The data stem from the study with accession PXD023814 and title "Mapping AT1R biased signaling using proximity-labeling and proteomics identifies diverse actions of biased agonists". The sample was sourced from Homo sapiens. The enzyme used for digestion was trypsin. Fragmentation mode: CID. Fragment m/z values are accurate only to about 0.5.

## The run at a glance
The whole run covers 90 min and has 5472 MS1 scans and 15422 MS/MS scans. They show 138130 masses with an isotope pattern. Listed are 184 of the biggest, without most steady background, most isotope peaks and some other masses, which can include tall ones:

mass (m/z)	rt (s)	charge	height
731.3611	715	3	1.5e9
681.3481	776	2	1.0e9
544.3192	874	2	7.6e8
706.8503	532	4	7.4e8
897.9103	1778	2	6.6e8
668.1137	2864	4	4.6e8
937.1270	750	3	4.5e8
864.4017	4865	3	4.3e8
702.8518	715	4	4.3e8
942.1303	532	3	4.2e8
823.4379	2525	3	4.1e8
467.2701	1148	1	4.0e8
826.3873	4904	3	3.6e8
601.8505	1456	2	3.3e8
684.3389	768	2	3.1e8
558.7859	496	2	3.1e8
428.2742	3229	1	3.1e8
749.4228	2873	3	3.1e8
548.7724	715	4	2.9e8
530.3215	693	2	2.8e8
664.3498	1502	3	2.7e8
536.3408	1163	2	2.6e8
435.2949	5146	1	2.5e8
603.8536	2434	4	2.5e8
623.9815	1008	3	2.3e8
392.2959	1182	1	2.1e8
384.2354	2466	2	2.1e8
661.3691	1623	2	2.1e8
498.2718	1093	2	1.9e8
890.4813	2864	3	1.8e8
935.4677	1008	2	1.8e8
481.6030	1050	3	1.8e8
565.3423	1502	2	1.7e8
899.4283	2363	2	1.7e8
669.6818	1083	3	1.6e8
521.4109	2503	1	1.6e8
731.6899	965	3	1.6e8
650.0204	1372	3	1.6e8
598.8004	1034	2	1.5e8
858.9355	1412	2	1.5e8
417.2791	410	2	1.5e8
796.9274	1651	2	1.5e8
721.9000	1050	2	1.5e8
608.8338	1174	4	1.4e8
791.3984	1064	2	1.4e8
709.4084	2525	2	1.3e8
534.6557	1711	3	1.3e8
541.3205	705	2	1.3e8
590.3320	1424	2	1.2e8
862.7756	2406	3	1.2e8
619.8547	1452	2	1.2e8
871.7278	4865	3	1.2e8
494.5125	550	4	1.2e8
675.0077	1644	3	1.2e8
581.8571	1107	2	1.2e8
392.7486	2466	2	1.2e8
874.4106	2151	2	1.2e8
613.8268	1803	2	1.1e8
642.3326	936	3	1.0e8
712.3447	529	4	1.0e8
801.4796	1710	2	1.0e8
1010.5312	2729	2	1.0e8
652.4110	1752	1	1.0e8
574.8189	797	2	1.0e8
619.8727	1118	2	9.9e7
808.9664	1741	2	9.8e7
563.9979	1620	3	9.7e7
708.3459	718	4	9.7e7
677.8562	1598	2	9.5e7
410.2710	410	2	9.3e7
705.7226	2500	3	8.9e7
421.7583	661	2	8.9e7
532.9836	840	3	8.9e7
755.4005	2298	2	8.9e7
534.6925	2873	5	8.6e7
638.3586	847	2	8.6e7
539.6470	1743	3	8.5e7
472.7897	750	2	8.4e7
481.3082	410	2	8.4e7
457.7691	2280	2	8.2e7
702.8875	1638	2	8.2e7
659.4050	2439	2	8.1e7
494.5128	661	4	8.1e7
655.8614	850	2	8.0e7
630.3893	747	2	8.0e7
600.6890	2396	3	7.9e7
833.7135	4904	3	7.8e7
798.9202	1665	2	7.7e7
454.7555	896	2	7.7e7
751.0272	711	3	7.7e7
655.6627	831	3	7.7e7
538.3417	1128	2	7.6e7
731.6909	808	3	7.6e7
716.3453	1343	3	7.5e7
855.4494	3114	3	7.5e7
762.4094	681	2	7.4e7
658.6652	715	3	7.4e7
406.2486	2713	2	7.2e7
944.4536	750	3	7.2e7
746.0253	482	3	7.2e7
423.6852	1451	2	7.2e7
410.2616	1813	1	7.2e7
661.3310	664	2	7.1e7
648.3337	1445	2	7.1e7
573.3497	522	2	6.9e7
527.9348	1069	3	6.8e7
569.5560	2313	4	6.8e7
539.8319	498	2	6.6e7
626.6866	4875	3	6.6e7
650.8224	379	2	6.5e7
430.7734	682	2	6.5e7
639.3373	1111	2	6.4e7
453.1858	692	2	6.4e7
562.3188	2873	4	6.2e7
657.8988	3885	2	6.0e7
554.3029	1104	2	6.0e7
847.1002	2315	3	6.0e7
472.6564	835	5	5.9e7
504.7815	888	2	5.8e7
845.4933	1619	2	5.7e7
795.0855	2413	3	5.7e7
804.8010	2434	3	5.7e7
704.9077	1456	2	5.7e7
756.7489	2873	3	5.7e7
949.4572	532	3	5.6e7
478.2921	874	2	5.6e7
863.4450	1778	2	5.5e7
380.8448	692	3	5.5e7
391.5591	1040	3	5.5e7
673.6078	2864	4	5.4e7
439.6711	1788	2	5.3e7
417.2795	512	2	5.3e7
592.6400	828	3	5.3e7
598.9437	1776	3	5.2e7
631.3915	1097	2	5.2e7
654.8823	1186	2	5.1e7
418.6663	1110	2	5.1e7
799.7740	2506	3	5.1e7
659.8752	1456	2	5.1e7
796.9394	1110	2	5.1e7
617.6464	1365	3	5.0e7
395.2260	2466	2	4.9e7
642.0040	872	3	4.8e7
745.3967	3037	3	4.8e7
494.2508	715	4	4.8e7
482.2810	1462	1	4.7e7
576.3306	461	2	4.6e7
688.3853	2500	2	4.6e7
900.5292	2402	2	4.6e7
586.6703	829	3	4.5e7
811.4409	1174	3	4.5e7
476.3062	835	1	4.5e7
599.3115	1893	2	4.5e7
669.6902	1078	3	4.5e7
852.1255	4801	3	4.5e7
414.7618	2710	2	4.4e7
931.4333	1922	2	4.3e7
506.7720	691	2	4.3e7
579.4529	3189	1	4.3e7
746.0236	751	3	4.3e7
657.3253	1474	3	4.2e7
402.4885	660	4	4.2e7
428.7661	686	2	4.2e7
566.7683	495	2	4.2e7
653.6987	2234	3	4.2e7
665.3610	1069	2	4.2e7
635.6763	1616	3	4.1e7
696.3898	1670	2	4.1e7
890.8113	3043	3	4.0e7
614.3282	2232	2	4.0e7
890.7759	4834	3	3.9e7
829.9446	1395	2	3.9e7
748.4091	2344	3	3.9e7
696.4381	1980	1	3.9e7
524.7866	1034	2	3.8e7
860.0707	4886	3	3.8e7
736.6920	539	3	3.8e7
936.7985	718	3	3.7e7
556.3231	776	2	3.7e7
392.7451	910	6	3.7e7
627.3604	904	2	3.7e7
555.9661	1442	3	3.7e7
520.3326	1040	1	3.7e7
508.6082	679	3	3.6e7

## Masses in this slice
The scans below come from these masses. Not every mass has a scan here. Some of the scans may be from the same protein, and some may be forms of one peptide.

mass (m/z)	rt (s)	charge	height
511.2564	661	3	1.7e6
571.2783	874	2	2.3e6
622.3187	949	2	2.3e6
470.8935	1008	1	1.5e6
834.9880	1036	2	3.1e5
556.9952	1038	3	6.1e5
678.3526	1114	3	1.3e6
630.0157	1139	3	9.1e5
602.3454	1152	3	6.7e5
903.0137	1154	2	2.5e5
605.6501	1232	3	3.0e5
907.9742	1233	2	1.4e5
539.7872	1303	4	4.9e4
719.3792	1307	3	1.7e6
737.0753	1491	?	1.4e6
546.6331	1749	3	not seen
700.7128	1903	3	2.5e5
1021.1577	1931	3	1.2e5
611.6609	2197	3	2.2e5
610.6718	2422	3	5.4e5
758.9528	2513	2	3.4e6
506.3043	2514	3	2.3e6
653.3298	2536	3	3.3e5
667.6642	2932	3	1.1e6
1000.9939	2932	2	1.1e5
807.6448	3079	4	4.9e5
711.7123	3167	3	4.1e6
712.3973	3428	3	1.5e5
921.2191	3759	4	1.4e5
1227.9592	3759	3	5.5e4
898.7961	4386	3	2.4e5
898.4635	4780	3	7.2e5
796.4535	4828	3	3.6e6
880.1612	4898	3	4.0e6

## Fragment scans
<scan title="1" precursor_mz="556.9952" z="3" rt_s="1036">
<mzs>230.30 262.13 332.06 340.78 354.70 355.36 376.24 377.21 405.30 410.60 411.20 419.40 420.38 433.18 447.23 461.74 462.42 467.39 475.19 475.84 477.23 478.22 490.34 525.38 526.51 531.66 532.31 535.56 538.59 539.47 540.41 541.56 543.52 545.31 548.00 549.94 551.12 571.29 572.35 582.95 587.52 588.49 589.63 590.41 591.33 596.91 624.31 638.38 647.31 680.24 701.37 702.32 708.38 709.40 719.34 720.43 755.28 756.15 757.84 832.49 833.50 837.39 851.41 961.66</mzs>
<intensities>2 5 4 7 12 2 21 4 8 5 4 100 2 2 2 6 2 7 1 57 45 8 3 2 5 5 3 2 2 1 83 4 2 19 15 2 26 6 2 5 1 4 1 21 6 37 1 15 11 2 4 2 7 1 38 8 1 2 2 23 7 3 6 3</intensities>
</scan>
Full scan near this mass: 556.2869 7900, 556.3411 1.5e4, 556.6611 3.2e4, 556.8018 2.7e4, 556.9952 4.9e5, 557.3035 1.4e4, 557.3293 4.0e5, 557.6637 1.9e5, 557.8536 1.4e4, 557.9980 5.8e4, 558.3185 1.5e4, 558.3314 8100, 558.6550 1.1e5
Ion assignments:
b5++	419.40
b7++	540.41
b6++	475.84
y2	477.23
y4	719.34
b8++	596.91
prec-H2O+++	551.12
y5	832.49
y3	590.41
y1	376.24
b9-H2O++	638.38
b4++	354.70
b9++	647.31
y8+++	405.30
y4 13C	720.43
y2 13C	478.22
y5 13C	833.50
b4	708.38
y3 13C	591.33
b3	571.29
y4-H2O	701.37
y1 13C	377.21
y6	961.66
b5	837.39
y7++	549.94
y4-H2O 13C	702.32
b4 13C	709.40
Candidate peptides:
#1 (tmt)-VQNHEIELTK(tmt) (very strong, 99%)
Protein: Phospholipid-transporting ATPase IG (ATP11C, Q8NB49)

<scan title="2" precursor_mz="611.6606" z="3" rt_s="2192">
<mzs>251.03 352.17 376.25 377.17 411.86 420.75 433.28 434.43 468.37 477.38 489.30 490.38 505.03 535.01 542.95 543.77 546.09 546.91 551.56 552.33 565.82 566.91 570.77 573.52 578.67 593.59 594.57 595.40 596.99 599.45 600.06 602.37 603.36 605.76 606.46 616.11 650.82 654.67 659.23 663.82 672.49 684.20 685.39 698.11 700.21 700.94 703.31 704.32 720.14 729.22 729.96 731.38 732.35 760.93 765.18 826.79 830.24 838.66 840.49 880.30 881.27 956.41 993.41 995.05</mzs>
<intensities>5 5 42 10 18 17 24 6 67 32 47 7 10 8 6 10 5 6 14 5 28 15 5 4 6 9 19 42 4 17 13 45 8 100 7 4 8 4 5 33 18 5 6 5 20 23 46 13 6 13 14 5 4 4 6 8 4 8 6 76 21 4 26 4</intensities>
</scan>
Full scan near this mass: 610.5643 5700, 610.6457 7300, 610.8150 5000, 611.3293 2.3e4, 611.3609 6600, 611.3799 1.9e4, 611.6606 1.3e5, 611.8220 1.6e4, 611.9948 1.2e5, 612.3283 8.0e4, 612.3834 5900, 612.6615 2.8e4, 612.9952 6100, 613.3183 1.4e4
Ion assignments:
prec-H2O+++	605.76
b5	880.30
y2	489.30
y4	703.31
y3	602.37
y1	376.25
b9-H2O++	663.82
y6++	477.38
b7++	565.82
b6	993.41
b5 13C	881.27
y5-H2O++	411.86
y5++	420.75
y8++	599.45
b10++	729.22
y4 13C	704.32
y1 13C	377.17
y3 13C	603.36
y7++	535.01
y2 13C	490.38
y4-H2O	685.39
b4	765.18
y5	840.49
y4++	352.17
Candidate peptides:
#1 (tmt)-C(cam)DMEDIHTLLK(tmt) (very strong, 99%)
Protein: TBC1 domain family member 4 (TBC1D4, O60343)

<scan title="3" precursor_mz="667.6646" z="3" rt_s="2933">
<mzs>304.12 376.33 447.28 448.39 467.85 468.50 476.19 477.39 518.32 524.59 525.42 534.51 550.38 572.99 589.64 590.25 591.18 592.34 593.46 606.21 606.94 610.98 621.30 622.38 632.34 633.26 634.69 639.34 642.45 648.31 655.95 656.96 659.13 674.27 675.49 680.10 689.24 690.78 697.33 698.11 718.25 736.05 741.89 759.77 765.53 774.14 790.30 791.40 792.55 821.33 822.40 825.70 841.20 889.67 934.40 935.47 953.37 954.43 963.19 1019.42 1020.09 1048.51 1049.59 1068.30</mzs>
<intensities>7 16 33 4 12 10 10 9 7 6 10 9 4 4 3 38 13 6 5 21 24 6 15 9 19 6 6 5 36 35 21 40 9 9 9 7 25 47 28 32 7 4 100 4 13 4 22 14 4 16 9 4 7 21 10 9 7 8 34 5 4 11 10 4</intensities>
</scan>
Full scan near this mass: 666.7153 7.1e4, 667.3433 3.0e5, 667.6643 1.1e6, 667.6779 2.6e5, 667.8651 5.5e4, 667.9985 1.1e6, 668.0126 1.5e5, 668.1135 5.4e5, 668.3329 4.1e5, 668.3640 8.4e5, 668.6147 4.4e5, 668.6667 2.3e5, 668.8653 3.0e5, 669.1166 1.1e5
Ion assignments:
b9++	656.96
y5	590.25
b10-H2O++	697.33
y6	689.24
y7	790.30
b8++	606.21
b5	821.33
y7 13C	791.40
y5 13C	591.18
b7	1048.51
b6	934.40
y4	476.19
b5 13C	822.40
y9++	534.51
b4	674.27
y8	953.37
y2	304.12
Candidate peptides:
#1 (tmt)-DTIDFLNYTVNGDER (very strong, 99%)
Protein: Epidermal growth factor receptor kinase substrate 8 (EPS8, Q12929)

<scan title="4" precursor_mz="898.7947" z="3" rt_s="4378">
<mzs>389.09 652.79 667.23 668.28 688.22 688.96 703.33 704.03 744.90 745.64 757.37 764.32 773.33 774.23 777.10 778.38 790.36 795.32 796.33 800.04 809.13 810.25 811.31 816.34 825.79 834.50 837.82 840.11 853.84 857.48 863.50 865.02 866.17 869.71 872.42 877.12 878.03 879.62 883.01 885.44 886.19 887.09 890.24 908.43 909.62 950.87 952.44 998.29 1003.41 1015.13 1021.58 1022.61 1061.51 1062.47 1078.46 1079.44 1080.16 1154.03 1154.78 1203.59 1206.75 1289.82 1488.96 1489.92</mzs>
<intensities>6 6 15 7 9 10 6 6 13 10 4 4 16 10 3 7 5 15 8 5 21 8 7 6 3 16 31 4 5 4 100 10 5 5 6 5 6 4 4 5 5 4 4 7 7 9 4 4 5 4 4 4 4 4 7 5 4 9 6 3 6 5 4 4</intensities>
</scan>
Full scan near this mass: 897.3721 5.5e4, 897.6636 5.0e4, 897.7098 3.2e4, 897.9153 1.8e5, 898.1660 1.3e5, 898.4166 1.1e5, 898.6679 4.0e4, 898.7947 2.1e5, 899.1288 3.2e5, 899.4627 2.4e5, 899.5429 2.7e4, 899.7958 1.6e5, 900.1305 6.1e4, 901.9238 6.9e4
Ion assignments:
b15++	837.82
b14++	809.13
y5	667.23
y6	795.32
b17++	950.87
b11++	688.22
b20++	1154.03
y6 13C	796.33
y7	908.43
y5 13C	668.28
y9	1078.46
y6-NH3	778.38
y11	1206.75
y3	389.09
y9 13C	1079.44
b5	790.36
y9-NH3	1061.51
y8	1021.58
Candidate peptides:
#1 (tmt)-SC(cam)TVLNVEGDALGAGLLQN(deam)YVDR (moderate, 80%)
#2 (tmt)-SC(cam)TVLNVEGDALGAGLLQ(deam)NYVDR (very weak, 10%)
The doubt is over which residue is modified.
Protein: Neutral amino acid transporter B(0) (SLC1A5, Q15758)

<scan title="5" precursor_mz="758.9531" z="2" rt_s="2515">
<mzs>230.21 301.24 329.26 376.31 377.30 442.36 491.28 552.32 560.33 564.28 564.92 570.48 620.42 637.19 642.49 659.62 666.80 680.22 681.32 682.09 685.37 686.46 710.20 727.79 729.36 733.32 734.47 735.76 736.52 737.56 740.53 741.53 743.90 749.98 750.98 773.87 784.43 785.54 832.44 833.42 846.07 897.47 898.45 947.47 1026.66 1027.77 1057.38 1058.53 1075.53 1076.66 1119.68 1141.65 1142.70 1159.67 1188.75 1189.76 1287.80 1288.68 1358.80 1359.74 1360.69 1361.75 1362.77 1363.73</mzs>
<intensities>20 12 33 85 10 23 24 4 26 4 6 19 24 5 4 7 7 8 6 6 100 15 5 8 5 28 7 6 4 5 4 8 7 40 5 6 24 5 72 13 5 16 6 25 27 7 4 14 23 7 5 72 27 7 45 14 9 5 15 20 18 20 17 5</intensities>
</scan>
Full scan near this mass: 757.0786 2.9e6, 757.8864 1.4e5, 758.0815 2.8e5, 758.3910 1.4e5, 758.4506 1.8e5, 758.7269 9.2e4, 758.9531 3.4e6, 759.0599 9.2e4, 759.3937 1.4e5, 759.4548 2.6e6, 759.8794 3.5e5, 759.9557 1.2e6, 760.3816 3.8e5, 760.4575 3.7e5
Ion assignments:
b4	685.37
y1	376.31
y5	832.44
b8	1141.65
y8	1188.75
prec-H2O++	749.98
b1	329.26
y4	733.32
b8 13C	1142.70
b7	1026.66
y6	947.47
y2	491.28
b5	784.43
y3	620.42
y7	1075.53
b2	442.36
b3	570.48
b6	897.47
b4 13C	686.46
y7-NH3	1058.53
y8 13C	1189.76
y5 13C	833.42
a1	301.24
y1 13C	377.30
y4 13C	734.47
y7 13C	1076.66
b7 13C	1027.77
b6 13C	898.45
b5 13C	785.54
b3-H2O	552.32
Candidate peptides:
#1 (tmt)-VIQDVLEDK(tmt) (very strong, 99%)
Protein: Ras GTPase-activating-like protein IQGAP3 (IQGAP3, Q86VI3)

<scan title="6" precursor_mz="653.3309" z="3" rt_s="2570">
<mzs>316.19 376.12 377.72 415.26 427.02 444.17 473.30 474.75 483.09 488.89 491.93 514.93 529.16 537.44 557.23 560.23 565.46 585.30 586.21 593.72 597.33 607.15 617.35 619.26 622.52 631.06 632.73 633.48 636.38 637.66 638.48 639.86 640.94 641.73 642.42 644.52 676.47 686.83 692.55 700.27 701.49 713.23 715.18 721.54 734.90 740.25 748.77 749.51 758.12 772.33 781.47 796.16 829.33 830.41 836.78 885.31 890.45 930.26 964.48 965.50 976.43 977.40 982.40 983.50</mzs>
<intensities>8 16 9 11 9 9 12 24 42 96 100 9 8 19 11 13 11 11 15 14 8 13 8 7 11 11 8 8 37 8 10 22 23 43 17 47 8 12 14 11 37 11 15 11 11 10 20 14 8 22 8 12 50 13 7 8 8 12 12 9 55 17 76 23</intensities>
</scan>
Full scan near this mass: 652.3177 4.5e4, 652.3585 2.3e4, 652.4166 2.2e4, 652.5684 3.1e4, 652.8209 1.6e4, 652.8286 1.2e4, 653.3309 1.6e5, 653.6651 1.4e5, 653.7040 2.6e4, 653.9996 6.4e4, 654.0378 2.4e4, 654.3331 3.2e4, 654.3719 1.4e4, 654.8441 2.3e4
Ion assignments:
y8++	491.93
b6++	488.89
y8	982.40
b6	976.43
b5	829.33
b9-H2O++	641.73
b10++	701.49
y8 13C	983.50
y6	772.33
b7++	537.44
b6 13C	977.40
b3	586.21
b8++	593.72
b5 13C	830.41
y11++	686.83
y9++	565.46
y10++	622.52
y4	557.23
y3-NH3	427.02
y3	444.17
b11++	758.12
a1	316.19
b13++	890.45
y7	885.31
Candidate peptides:
#1 (tmt)-NELENFPLNTIQHC(cam) (strong, 90%)
Protein: Epidermal growth factor receptor kinase substrate 8 (EPS8, Q12929)

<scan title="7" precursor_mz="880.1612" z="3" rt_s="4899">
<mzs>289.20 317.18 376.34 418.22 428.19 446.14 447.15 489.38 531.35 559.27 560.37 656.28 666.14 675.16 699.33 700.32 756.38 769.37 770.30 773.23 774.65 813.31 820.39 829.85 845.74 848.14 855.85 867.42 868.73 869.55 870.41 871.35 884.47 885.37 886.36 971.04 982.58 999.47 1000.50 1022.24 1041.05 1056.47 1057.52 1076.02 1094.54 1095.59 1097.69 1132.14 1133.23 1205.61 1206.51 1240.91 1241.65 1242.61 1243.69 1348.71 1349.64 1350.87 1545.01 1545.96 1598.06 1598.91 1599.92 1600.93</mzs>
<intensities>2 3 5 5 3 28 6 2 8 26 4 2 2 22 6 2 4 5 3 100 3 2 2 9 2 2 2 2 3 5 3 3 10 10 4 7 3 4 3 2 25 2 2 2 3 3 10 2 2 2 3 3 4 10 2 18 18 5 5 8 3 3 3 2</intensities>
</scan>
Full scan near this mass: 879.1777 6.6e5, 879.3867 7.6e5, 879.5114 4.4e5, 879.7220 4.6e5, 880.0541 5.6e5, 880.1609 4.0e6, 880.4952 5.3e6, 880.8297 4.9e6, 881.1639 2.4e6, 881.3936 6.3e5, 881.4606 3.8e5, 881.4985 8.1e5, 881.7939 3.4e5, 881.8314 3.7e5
Ion assignments:
y12++	773.23
b2	446.14
b3	559.27
y17++	1041.05
y10++	675.16
y10 13C	1349.64
y10	1348.71
b14++	885.37
b6	884.47
y13++	829.85
a3	531.35
y4	699.33
b2 13C	447.15
a2	418.22
b5	769.37
y1	376.34
y12	1545.01
b3 13C	560.37
y7	999.47
b1	317.18
y7 13C	1000.50
b8	1094.54
b2-H2O	428.19
y7-NH3	982.58
y4 13C	700.32
y5	813.31
b4	656.28
a1	289.20
y2	489.38
Candidate peptides:
#1 (tmt)-SELPLDPLPVPTEEGNPLLK(tmt), carrying a sodium ion in place of a proton (+21.982 Da) at an undetermined site (strong, 90%)
Protein: Neutral amino acid transporter B(0) (SLC1A5, Q15758)

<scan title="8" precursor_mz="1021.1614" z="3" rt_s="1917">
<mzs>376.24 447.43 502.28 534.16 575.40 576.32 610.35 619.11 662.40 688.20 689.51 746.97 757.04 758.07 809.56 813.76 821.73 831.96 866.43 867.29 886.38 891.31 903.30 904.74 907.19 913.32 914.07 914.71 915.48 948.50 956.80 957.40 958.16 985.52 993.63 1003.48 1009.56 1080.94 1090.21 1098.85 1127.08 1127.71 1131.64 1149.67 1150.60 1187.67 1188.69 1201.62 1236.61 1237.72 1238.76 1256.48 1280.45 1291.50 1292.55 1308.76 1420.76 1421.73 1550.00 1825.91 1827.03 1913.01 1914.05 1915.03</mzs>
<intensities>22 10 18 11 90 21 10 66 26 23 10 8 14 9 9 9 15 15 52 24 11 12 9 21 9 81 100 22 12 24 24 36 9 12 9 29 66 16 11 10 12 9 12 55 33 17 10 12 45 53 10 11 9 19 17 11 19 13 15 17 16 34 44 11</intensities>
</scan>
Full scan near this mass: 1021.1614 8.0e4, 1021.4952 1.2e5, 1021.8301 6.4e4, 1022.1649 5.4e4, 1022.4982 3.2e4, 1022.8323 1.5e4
Ion assignments:
y9++	575.40
b14++	913.32
y10++	619.11
y9	1149.67
y6	866.43
y10	1236.61
b15 13C	1914.05
b15++	957.40
b15	1913.01
y9 13C	1150.60
y4	662.40
y6 13C	867.29
b5	688.20
y1	376.24
b10	1291.50
b11	1420.76
b3	502.28
b10 13C	1292.55
b14	1825.91
y19++	1187.67
b14 13C	1827.03
b13++	831.96
y13++	821.73
b11 13C	1421.73
b19++	1127.08
y9-H2O	1131.64
y3	534.16
b7-NH3 or y14++	886.38
y2	447.43
b18++	1098.85
b7	903.30
y21++	1280.45
y5	809.56
Candidate peptides:
#1 (tmt)-NASSVSQDSWEQNYSPGEGFQSAK(tmt) (very strong, 99%)
Protein: Partitioning defective 3 homolog (PARD3, Q8TEW0)

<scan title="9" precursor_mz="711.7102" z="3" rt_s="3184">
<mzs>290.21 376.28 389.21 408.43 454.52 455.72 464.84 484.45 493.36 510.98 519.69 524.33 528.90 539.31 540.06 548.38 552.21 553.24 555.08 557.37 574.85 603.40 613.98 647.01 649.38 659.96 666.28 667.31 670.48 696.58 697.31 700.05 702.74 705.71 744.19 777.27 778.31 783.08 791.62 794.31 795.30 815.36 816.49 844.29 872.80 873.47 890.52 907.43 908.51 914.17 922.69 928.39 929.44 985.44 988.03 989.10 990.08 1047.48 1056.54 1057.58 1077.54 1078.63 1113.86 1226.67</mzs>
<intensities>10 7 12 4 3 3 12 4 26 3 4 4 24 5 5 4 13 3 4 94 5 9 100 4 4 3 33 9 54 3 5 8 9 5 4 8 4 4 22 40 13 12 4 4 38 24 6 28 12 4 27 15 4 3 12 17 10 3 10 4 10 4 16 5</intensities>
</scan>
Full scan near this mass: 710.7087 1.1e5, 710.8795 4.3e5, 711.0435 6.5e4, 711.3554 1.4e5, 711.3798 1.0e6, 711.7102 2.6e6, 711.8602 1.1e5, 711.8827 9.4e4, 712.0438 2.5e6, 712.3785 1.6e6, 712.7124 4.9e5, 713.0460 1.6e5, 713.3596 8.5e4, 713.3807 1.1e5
Ion assignments:
b11++	613.98
b10++	557.37
b12++	670.48
y6	794.31
b15++	872.80
y5	666.28
y7	907.43
b16++	922.69
b8++	493.36
b9++	528.90
b14++	791.62
b7	928.39
y4	552.21
y6 13C	795.30
b6	815.36
b7++	464.84
y7 13C	908.51
y3	389.21
y2	290.21
b9	1056.54
y9	1077.54
y5 13C	667.31
y11++	603.40
y6-NH3	777.27
y10++	574.85
y9++	539.31
b11	1226.67
y9 13C	1078.63
b9-H2O++	519.69
b7 13C	929.44
b6 13C	816.49
b9 13C	1057.58
b10-H2O++	548.38
y6-NH3 13C	778.31
y4 13C	553.24
b8	985.44
y12++	659.96
Candidate peptides:
#1 (tmt)-NVEGDALGAGLLQNYVDR (very strong, 99%)
Protein: Neutral amino acid transporter B(0) (SLC1A5, Q15758)

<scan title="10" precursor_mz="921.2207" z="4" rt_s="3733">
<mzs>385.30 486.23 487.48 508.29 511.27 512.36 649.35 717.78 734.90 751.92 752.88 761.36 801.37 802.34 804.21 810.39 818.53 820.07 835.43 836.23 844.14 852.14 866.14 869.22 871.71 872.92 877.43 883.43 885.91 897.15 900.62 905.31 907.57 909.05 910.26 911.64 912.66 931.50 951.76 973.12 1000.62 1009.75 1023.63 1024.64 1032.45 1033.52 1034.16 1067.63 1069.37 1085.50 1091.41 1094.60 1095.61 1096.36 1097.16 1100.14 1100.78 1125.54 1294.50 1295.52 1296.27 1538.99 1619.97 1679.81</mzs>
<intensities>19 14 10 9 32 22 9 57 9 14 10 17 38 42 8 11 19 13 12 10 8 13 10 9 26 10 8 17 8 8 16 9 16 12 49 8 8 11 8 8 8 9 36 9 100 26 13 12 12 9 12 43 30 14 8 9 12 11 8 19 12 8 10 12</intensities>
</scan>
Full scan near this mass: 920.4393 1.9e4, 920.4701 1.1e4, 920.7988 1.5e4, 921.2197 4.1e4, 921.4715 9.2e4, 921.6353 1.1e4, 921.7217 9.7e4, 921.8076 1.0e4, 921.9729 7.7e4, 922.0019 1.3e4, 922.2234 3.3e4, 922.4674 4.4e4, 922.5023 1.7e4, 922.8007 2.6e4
Ion assignments:
y18++	1032.45
b8	1094.60
b6	802.34
b3	511.27
b8 13C	1095.61
y3	385.30
y6-NH3	761.36
y4	486.23
y7	835.43
y9	1067.63
y20++	1125.54
b7	931.50
b13	1619.97
y5	649.35
y23++	1294.50
Candidate peptides:
#1 (tmt)-APLPPPEYPNQSVPETTPLNQDTMGEYTPLR (strong, 90%)
Protein: Dystroglycan 1 (DAG1, Q14118)

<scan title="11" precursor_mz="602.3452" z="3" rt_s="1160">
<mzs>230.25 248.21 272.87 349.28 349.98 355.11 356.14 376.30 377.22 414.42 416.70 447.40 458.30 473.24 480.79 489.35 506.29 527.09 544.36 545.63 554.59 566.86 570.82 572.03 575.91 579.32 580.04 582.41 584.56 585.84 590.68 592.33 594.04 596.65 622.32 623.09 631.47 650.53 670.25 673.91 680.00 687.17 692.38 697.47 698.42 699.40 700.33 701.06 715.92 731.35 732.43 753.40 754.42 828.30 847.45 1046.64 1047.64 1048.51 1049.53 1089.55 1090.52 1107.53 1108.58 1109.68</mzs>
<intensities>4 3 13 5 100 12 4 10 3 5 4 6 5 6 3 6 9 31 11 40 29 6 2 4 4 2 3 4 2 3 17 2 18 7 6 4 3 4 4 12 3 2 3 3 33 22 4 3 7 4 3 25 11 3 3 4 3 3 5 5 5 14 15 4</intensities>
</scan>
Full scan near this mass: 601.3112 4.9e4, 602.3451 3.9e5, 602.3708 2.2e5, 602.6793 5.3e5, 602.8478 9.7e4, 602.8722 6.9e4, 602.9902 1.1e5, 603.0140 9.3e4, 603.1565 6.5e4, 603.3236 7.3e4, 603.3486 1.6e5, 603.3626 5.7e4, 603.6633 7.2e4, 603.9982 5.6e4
Ion assignments:
y5++	349.98
b8-H2O++	545.63
y5	698.42
y8++	527.09
b8++	554.59
b5	753.40
b9-H2O++	594.04
b8	1107.53
y3++	272.87
y3	544.36
b5 13C	754.42
y1	376.30
y2	447.40
y6++	414.42
b8-H2O	1089.55
b2	458.30
b11++	680.00
y1 13C	377.22
b10++	631.47
Candidate peptides:
#1 (tmt)-VEPPTPQEPGPAK(tmt) (very strong, 99%)
Protein: Myosin phosphatase Rho-interacting protein (MPRIP, Q6WCQ1)

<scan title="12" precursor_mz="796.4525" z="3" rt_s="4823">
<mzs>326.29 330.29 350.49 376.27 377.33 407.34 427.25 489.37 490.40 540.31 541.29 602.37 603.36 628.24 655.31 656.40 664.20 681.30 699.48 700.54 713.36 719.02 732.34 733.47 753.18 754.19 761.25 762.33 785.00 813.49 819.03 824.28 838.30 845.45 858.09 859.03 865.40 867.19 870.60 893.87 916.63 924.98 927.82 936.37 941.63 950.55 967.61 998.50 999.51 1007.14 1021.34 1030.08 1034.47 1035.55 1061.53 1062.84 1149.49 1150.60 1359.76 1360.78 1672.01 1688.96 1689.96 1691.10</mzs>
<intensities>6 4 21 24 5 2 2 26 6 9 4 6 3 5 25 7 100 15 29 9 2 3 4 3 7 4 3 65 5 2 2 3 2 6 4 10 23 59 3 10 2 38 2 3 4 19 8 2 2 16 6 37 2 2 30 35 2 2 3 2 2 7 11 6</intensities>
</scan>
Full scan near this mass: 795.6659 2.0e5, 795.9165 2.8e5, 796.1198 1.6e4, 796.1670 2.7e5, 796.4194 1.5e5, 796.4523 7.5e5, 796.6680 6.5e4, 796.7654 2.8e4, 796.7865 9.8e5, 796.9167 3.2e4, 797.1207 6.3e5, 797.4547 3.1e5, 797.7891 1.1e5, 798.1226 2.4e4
Against scan 7, this peptide measures about 251.13 Da lighter. Shared peaks include scan 7's y1, y2, y4 and y5.
Ion assignments:
y10++	664.20
y12++	762.33
y14++	867.19
y15++	924.98
y17++	1030.08
b10	1061.53
y4	699.48
y2	489.37
b6	655.31
y1	376.27
b8	865.40
y4++	350.49
b17++	893.87
y4 13C	700.54
b5	540.31
b6 13C	656.40
b16	1688.96
y2 13C	490.40
y3	602.37
y1 13C	377.33
b5 13C	541.29
b3	330.29
y14-H2O++	858.09
y3 13C	603.36
y6	870.60
y11++	713.36
y5++	407.34
b4	427.25
y5	813.49
Candidate peptides:
#1 SELPLDPLPVPTEEGNPLLK(tmt) (strong, 90%)
Protein: Neutral amino acid transporter B(0) (SLC1A5, Q15758)

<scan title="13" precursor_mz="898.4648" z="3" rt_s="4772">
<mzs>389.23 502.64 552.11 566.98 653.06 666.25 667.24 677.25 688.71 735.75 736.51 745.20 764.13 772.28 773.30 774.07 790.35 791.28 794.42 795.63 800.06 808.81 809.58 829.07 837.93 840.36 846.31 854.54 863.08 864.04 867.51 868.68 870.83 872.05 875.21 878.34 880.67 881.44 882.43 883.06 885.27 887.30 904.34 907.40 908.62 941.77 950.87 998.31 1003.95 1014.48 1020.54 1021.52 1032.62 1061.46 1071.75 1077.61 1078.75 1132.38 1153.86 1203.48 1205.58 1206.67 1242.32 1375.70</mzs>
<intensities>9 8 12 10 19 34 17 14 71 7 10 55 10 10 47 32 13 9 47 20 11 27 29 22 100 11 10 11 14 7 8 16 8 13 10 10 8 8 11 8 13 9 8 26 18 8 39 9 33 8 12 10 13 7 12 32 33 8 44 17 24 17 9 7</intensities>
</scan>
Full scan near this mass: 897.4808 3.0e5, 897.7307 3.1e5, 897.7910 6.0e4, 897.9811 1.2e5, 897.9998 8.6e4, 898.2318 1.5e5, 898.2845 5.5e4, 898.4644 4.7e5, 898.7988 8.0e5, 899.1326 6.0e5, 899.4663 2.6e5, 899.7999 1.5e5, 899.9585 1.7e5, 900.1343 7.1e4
Relative to scan 9, this peptide measures about 560.26 Da heavier. The peaks in common include that scan's y3, y4, y5, y6, y7 and y9. Shifted by that mass, divided by the ion's charge: scan 9's b6 to 1375.70 (b11 here), b7++ to 745.20 (b12++ here), b8++ to 773.30 (b13++ here), b9++ to 808.81 (b14++ here), b12++ to 950.87 (b17++ here).
Ion assignments:
b11++	688.71
b12++	745.20
b13++	773.30
y6	794.42
b17++	950.87
y5	666.25
y9	1077.61
b14++	808.81
y7	907.40
y11	1205.58
y5 13C	667.24
y11 13C	1206.67
b4	677.25
b5	790.35
y8	1020.54
b19++	1071.75
y4	552.11
b14-H2O++	800.06
y16++	846.31
y8 13C	1021.52
b5-H2O or y15-H2O++	772.28
y3	389.23
b5 13C	791.28
b8	1132.38
b6	904.34
b18++	1014.48
b11	1375.70
b12-H2O++	735.75
Candidate peptides:
#1 (tmt)-SC(cam)TVLNVEGDALGAGLLQNYVDR (very strong, 99%)
Protein: Neutral amino acid transporter B(0) (SLC1A5, Q15758)

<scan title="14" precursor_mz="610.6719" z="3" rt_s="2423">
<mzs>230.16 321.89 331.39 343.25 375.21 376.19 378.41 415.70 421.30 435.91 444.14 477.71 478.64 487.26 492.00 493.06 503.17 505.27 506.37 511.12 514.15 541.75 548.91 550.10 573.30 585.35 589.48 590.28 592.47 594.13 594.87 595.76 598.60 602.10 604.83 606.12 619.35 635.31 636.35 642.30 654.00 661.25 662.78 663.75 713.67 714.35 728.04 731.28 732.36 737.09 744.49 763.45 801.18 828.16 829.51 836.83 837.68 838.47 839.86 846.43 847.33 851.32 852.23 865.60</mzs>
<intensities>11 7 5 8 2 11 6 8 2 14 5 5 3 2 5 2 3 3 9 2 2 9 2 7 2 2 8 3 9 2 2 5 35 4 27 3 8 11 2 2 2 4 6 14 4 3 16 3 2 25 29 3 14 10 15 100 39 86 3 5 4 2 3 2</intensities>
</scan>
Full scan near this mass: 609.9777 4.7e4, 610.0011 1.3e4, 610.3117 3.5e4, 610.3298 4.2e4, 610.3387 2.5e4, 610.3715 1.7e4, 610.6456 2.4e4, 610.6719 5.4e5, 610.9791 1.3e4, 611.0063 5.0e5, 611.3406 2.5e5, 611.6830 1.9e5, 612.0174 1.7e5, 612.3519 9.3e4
Ion assignments:
y8++	598.60
y10++	744.49
prec-H2O+++	604.83
b10++	728.04
b9++	663.75
y1	376.19
b3	635.31
b2	506.37
b1	343.25
y3	619.35
y6++	477.71
y2	505.27
b4	763.45
y2-H2O	487.26
b3 13C	636.35
Candidate peptides:
#1 (tmt)-LYEQILAENEK(tmt), carrying a sodium ion in place of a proton (+21.982 Da) at an undetermined site (strong, 90%)
Protein: Protein phosphatase 1 regulatory subunit 12A (PPP1R12A, O14974)

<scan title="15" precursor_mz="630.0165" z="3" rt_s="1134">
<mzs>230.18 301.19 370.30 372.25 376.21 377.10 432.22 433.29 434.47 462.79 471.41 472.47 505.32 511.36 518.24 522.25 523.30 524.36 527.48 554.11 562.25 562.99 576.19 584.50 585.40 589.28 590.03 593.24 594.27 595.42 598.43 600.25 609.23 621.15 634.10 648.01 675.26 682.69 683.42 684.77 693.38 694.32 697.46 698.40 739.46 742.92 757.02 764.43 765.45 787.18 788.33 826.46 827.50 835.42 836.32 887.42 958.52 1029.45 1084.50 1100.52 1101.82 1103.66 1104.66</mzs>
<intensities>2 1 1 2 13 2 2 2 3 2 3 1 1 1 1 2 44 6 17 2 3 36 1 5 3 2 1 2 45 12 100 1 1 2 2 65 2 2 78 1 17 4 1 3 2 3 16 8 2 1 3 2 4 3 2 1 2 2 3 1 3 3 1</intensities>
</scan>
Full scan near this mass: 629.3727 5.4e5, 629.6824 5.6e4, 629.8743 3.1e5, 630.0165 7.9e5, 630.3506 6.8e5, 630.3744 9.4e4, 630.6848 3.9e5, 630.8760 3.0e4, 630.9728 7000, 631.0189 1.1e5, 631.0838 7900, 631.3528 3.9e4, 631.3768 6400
Ion assignments:
b10++	598.43
b12++	683.42
b11++	648.01
y3	594.27
y2	523.30
b9++	562.99
y4	693.38
b8++	527.48
b13++	757.02
y1	376.21
y3 13C	595.42
y5	764.43
y2 13C	524.36
y4 13C	694.32
y6	835.42
y1 13C	377.10
b7++	462.79
b5	739.46
y5 13C	765.45
y6 13C	836.32
Candidate peptides:
#1 (tmt)-GSHLDQGEAAVAFK(tmt) (very strong, 99%)
Protein: Epidermal growth factor receptor kinase substrate 8 (EPS8, Q12929)

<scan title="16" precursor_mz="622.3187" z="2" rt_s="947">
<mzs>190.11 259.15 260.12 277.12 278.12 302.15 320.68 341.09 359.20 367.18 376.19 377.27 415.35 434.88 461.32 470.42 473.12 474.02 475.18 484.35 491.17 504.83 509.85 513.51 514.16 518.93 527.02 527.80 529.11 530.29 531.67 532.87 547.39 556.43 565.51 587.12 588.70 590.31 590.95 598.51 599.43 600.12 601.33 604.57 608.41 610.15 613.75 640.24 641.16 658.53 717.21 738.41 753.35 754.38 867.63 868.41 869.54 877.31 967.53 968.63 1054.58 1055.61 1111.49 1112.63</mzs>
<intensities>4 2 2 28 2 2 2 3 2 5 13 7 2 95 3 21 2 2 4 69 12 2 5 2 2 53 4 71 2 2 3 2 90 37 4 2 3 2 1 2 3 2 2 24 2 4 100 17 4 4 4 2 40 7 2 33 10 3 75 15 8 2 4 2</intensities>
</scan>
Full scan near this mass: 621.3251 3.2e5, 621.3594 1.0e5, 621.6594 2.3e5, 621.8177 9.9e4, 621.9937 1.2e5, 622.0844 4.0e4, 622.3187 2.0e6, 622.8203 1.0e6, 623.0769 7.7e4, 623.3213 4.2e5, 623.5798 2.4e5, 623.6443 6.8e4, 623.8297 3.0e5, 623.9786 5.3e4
Ion assignments:
prec-H2O++	613.75
b5++	434.88
b6	967.53
b7++	527.80
b6++	484.35
b4	753.35
b8++	556.43
b5	868.41
y3	277.12
b3	640.24
b6 13C	968.63
y4	376.19
y5	491.17
b5 13C	869.54
b7	1054.58
b4 13C	754.38
b1	367.18
b3 13C	641.16
b8	1111.49
y2	190.11
y8	877.31
y4-NH3	359.20
y3-NH3	260.12
b8 13C	1112.63
b7 13C	1055.61
Candidate peptides:
#1 (tmt)-HC(cam)ILDVSGN (very strong, 99%)
Protein: Disks large homolog 1 (DLG1, Q12959) (or a close relative)

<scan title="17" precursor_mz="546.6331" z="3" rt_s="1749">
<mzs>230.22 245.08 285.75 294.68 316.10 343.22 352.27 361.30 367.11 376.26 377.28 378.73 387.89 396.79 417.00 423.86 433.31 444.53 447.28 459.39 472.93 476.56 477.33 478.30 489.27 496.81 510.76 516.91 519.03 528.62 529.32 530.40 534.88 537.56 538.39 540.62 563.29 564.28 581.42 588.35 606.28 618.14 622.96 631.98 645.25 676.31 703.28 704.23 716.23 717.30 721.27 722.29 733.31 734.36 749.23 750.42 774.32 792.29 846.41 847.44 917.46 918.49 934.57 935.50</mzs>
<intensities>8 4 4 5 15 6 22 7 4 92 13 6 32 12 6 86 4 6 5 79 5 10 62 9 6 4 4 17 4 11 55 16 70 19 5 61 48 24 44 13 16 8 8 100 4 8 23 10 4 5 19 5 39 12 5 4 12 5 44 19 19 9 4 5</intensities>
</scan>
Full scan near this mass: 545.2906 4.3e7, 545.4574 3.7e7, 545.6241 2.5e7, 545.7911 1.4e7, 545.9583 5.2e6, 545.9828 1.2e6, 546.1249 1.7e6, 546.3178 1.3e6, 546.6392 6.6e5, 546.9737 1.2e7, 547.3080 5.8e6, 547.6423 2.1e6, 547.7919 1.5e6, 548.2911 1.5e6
Ion assignments:
b10++	631.98
y1	376.26
b6++	423.86
b7++	459.39
y2	477.33
prec-H2O+++	540.62
b3	563.29
b9++	581.42
b6	846.41
b5	733.31
b3 13C	564.28
y4-H2O	703.28
y4	721.27
b6 13C	847.44
b7	917.46
b8++	516.91
y3	606.28
y3-H2O	588.35
y1 13C	377.28
y5++	396.79
b5 13C	734.36
y4-H2O 13C	704.23
y2 13C	478.30
b7 13C	918.49
b4	676.31
y4++	361.30
y5	792.29
y4 13C	722.29
b5++	367.11
Candidate peptides:
#1 (tmt)-SMDLGIADETK(tmt) (very strong, 99%)
Protein: Partitioning defective 3 homolog (PARD3, Q8TEW0)

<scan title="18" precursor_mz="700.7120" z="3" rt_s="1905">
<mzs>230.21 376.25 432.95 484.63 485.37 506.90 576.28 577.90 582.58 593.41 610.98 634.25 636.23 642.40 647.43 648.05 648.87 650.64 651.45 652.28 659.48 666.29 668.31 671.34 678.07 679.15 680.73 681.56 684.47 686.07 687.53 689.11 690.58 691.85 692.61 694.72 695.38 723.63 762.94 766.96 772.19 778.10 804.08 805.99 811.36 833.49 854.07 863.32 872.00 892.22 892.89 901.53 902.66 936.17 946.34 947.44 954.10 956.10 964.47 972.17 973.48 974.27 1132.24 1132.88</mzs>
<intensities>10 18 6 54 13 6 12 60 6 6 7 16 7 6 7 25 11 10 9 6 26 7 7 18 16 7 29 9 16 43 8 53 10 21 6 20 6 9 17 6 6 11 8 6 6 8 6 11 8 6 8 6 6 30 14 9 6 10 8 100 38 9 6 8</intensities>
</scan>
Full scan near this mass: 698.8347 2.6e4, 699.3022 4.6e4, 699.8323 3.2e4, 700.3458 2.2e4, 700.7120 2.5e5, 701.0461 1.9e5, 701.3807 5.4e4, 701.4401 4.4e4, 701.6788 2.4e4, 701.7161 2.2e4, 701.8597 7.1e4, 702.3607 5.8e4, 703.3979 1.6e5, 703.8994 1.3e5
Ion assignments:
b9++	577.90
b11-H2O++	689.11
prec-H2O+++	694.72
y1	376.25
b12++	762.94
b5-H2O	684.47
b10++	634.25
y6	946.34
y3	576.28
b14++	863.32
y12++	778.10
y6 13C	947.44
y14++	892.89
y5	833.49
b14-H2O++	854.07
Candidate peptides:
#1 (tmt)-STQGVTLTDLQEAEK(tmt) + a sodium ion in place of a proton (+21.982 Da) (site open) (weak, 40%)
Protein: Protein phosphatase 1 regulatory subunit 12A (PPP1R12A, O14974), if the peptide is right

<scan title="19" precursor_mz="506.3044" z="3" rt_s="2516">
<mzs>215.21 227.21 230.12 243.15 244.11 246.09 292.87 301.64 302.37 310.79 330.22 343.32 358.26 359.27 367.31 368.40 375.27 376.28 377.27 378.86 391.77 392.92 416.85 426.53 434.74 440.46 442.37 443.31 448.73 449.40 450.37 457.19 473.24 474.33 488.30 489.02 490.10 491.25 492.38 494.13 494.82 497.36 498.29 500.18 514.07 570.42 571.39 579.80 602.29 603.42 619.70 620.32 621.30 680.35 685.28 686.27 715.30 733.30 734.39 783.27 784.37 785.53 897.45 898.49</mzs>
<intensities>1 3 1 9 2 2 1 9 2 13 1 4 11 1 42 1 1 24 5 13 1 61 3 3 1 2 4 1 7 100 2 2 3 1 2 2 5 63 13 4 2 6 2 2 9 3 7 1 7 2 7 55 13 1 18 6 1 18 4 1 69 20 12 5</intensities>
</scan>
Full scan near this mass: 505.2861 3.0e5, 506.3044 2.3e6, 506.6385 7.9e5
The same neutral mass as scan 5, in a different charge state and at about the same time. Recurring here: scan 5's b3, b4, b5, b6, y1, y2, y3 and y4.
Ion assignments:
b6++	449.40
b5	784.37
y2	491.25
b5++	392.92
y3	620.32
y4++	367.31
y1	376.28
b5 13C	785.53
y4	733.30
b4	685.28
y2 13C	492.38
y3 13C	621.30
y3++	310.79
b6	897.45
y4-H2O++ or y1-H2O	358.26
b7++	514.07
y3-H2O	602.29
b8++	571.39
b4 13C	686.27
b6 13C	898.49
y1 13C	377.27
b4++	343.32
y4 13C	734.39
b2	442.37
b3	570.42
y2-H2O	473.24
y5++	416.85
y3-H2O 13C	603.42
b2 13C	443.31
y2-H2O 13C	474.33
Candidate peptides:
#1 (tmt)-VIQDVLEDK(tmt) (very strong, 99%)
Protein: Ras GTPase-activating-like protein IQGAP3 (IQGAP3, Q86VI3)

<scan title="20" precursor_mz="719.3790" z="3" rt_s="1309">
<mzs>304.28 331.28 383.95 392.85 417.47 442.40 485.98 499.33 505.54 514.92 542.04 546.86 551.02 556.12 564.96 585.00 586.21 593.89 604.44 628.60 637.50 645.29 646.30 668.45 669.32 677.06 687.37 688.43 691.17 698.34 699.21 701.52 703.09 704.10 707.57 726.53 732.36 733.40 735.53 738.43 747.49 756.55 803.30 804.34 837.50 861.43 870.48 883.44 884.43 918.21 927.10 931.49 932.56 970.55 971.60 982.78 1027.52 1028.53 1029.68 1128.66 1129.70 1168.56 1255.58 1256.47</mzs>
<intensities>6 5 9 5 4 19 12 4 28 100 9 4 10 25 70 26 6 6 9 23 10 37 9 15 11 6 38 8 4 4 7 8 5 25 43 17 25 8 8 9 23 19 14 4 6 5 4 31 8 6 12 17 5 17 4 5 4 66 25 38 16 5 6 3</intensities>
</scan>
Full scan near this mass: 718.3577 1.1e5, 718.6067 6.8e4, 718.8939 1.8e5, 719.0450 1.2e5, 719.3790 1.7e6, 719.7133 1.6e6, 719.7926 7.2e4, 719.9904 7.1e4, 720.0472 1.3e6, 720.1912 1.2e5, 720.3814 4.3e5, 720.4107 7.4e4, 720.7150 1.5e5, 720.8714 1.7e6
Ion assignments:
y9++	514.92
b10++	564.96
y9	1028.53
b5	687.37
b10	1128.66
y5	645.29
b7	883.44
y11-H2O++	585.00
y6	732.36
y9 13C	1029.68
b13-H2O++	704.10
b14-H2O++	747.49
b14++	756.55
b7++	442.40
y14-H2O++	726.53
y8	931.49
b8	970.55
b10 13C	1129.70
b12-H2O++	668.45
y7	803.30
b8++	485.98
b17++	927.10
y12++	637.50
b11-H2O++	604.44
y5 13C	646.30
b7 13C	884.43
b5 13C	688.43
y14++	735.53
y6 13C	733.40
y2	304.28
y12-H2O	1255.58
y11++	593.89
y11-H2O	1168.56
y8 13C	932.56
b16-H2O++	861.43
b1	331.28
y7 13C	804.34
b8 13C	971.60
b3	499.33
b9	1027.52
b16++	870.48
y12-H2O 13C	1256.47
Candidate peptides:
#1 (tmt)-TPASTPVSGTPQASPMIER (very strong, 99%)
Protein: BAR/IMD domain-containing adapter protein 2-like 1 (BAIAP2L1, Q9UHR4)

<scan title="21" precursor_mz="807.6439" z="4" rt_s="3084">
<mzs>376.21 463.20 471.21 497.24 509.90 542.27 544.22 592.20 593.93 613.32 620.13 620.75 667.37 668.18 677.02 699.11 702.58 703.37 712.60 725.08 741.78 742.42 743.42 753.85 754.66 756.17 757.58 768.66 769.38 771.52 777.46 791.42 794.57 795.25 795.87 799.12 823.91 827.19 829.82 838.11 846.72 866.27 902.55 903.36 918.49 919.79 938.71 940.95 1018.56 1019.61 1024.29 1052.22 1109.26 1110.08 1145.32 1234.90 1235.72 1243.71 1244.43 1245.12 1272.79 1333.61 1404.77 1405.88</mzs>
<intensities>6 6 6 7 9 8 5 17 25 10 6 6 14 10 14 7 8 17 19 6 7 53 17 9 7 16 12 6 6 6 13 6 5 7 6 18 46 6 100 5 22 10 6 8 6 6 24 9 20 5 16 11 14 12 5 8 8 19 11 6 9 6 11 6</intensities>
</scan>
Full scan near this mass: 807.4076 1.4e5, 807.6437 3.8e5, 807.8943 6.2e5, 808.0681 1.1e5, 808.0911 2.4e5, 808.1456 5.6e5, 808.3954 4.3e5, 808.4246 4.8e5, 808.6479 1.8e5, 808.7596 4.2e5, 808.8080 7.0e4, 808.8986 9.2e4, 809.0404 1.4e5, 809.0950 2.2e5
Ion assignments:
b6	742.42
y19++	938.71
y17++	846.72
y26++	1243.71
b6 13C	743.42
y7	756.17
y23++	1109.26
b13++	677.02
y22++	1052.22
b5	613.32
y18++	903.36
b4	542.27
y6	699.11
b3	471.21
y8	827.19
Candidate peptides:
#1 (tmt)-GLAAAEPTANGGLALASIEDQGAAAGGYC(cam)GSR + a sodium ion in place of a proton (+21.982 Da) (site open) (weak, 40%)
Protein: Neutral amino acid transporter B(0) (SLC1A5, Q15758), if the peptide is right

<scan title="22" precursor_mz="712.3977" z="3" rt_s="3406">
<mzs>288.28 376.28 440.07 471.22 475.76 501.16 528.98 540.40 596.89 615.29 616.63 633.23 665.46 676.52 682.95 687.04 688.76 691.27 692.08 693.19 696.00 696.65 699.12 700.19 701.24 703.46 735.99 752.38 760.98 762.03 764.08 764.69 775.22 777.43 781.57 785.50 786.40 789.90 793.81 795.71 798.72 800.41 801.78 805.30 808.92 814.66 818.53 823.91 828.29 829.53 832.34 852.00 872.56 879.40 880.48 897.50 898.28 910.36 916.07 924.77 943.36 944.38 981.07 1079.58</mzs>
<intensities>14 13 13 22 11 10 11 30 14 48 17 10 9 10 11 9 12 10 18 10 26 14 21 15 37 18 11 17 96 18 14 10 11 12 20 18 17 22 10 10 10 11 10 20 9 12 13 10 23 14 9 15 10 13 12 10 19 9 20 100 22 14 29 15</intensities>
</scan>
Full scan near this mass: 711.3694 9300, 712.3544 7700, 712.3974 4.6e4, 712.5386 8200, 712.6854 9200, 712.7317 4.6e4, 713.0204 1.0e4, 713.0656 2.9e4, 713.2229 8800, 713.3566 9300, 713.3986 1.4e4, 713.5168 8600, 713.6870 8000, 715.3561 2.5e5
Ion assignments:
b15++	924.77
b12++	760.98
y5	615.29
b8++ or a3	540.40
b16++	981.07
y7	828.29
b2	471.22
y8	943.36
b8	1079.58
y8 13C	944.38
y2	288.28
b9++	596.89
b6	879.40
y9++	528.98
y13++	735.99
y4	501.16
b4	665.46
Candidate peptides:
#1 (tmt)-QLPPVDAELDNVNNVLR (very strong, 99%)
Protein: Prominin-1 (PROM1, O43490)

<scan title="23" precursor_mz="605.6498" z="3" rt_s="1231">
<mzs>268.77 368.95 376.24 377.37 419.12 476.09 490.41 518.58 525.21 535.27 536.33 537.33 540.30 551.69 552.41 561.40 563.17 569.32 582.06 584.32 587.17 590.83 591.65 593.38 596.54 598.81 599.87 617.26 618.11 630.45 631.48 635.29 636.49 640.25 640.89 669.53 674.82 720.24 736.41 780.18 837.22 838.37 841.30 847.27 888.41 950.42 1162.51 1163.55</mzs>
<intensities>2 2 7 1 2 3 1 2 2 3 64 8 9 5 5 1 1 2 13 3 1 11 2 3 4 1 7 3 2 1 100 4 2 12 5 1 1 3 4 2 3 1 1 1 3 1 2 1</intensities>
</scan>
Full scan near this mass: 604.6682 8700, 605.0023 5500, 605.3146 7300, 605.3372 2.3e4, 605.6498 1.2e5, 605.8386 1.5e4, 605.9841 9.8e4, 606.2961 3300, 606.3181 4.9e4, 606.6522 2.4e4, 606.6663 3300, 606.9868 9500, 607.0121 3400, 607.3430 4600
Ion assignments:
b10-H2O++	631.48
y2	536.33
b9-H2O++	582.06
b10++	640.25
b9++ or y8-H2O++	590.83
b8++	540.30
y2 13C	537.33
y1	376.24
y4	736.41
y3	635.29
b11++	720.24
b6	837.22
b4	617.26
y2++	268.77
b6++	419.12
y3 13C	636.49
y1 13C	377.37
b7	950.42
b6 13C	838.37
Candidate peptides:
#1 (tmt)-GENSYGLETVC(cam)K(tmt) (very strong, 99%)
Protein: Phosphatidylinositol-3,5-bisphosphate 3-phosphatase MTMR2 (MTMR2, Q13614)

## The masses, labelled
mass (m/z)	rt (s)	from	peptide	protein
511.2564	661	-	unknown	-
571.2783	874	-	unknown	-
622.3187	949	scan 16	(tmt)-HC(cam)ILDVSGN	DLG1 (or a close relative)
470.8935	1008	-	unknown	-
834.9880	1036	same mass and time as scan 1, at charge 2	(tmt)-VQNHEIELTK(tmt)	ATP11C
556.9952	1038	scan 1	(tmt)-VQNHEIELTK(tmt)	ATP11C
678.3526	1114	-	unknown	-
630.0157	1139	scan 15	(tmt)-GSHLDQGEAAVAFK(tmt)	EPS8
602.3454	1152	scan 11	(tmt)-VEPPTPQEPGPAK(tmt)	MPRIP
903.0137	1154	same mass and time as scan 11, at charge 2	(tmt)-VEPPTPQEPGPAK(tmt)	MPRIP
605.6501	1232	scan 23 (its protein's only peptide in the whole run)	(tmt)-GENSYGLETVC(cam)K(tmt)	MTMR2 (rests on one peptide)
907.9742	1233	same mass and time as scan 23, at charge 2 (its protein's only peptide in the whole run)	(tmt)-GENSYGLETVC(cam)K(tmt)	MTMR2 (rests on one peptide)
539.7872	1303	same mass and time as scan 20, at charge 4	(tmt)-TPASTPVSGTPQASPMIER	BAIAP2L1
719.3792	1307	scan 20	(tmt)-TPASTPVSGTPQASPMIER	BAIAP2L1
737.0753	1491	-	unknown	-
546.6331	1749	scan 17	(tmt)-SMDLGIADETK(tmt)	PARD3
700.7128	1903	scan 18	(tmt)-STQGVTLTDLQEAEK(tmt) and a sodium ion in place of a proton (+21.982 Da), position not fixed by the fragments (only a guess)	PPP1R12A, if the peptide is right
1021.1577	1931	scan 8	(tmt)-NASSVSQDSWEQNYSPGEGFQSAK(tmt)	PARD3
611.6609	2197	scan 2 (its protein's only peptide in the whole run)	(tmt)-C(cam)DMEDIHTLLK(tmt)	TBC1D4 (rests on one peptide)
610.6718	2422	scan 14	(tmt)-LYEQILAENEK(tmt) + a sodium ion in place of a proton (+21.982 Da) (site open)	PPP1R12A
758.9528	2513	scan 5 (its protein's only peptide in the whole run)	(tmt)-VIQDVLEDK(tmt)	IQGAP3 (rests on one peptide)
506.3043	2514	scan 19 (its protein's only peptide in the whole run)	(tmt)-VIQDVLEDK(tmt)	IQGAP3 (rests on one peptide)
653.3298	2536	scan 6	(tmt)-NELENFPLNTIQHC(cam)	EPS8
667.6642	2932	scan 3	(tmt)-DTIDFLNYTVNGDER	EPS8
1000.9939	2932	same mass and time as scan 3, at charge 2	(tmt)-DTIDFLNYTVNGDER	EPS8
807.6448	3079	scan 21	(tmt)-GLAAAEPTANGGLALASIEDQGAAAGGYC(cam)GSR + a sodium ion in place of a proton (+21.982 Da) (site open) (only a guess)	SLC1A5, if the peptide is right
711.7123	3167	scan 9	(tmt)-NVEGDALGAGLLQNYVDR	SLC1A5
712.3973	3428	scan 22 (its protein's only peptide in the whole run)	(tmt)-QLPPVDAELDNVNNVLR	PROM1 (rests on one peptide)
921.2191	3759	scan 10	(tmt)-APLPPPEYPNQSVPETTPLNQDTMGEYTPLR	DAG1
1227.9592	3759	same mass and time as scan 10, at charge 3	(tmt)-APLPPPEYPNQSVPETTPLNQDTMGEYTPLR	DAG1
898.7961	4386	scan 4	(tmt)-SC(cam)TVLNVEGDALGAGLLQN(deam)YVDR (site uncertain)	SLC1A5
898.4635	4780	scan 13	(tmt)-SC(cam)TVLNVEGDALGAGLLQNYVDR	SLC1A5
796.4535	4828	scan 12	SELPLDPLPVPTEEGNPLLK(tmt)	SLC1A5
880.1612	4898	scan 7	(tmt)-SELPLDPLPVPTEEGNPLLK(tmt), carrying a sodium ion in place of a proton (+21.982 Da) at an undetermined site	SLC1A5

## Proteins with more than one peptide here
- Scans 3, 6 and 15: 3 peptides of Epidermal growth factor receptor kinase substrate 8 (EPS8, Q12929). These scans cover residues 123-136, 389-403 and 501-514 of its 822 residues.
- Scans 4, 7, 9, 12 and 13: 3 peptides of Neutral amino acid transporter B(0) (SLC1A5, Q15758). These scans cover residues 466-488 and 503-522 of its 541 residues. Scan 21 may belong here too.
- Scans 8 and 17: 2 peptides of Partitioning defective 3 homolog (PARD3, Q8TEW0). These scans cover residues 852-862 and 1231-1254 of its 1356 residues.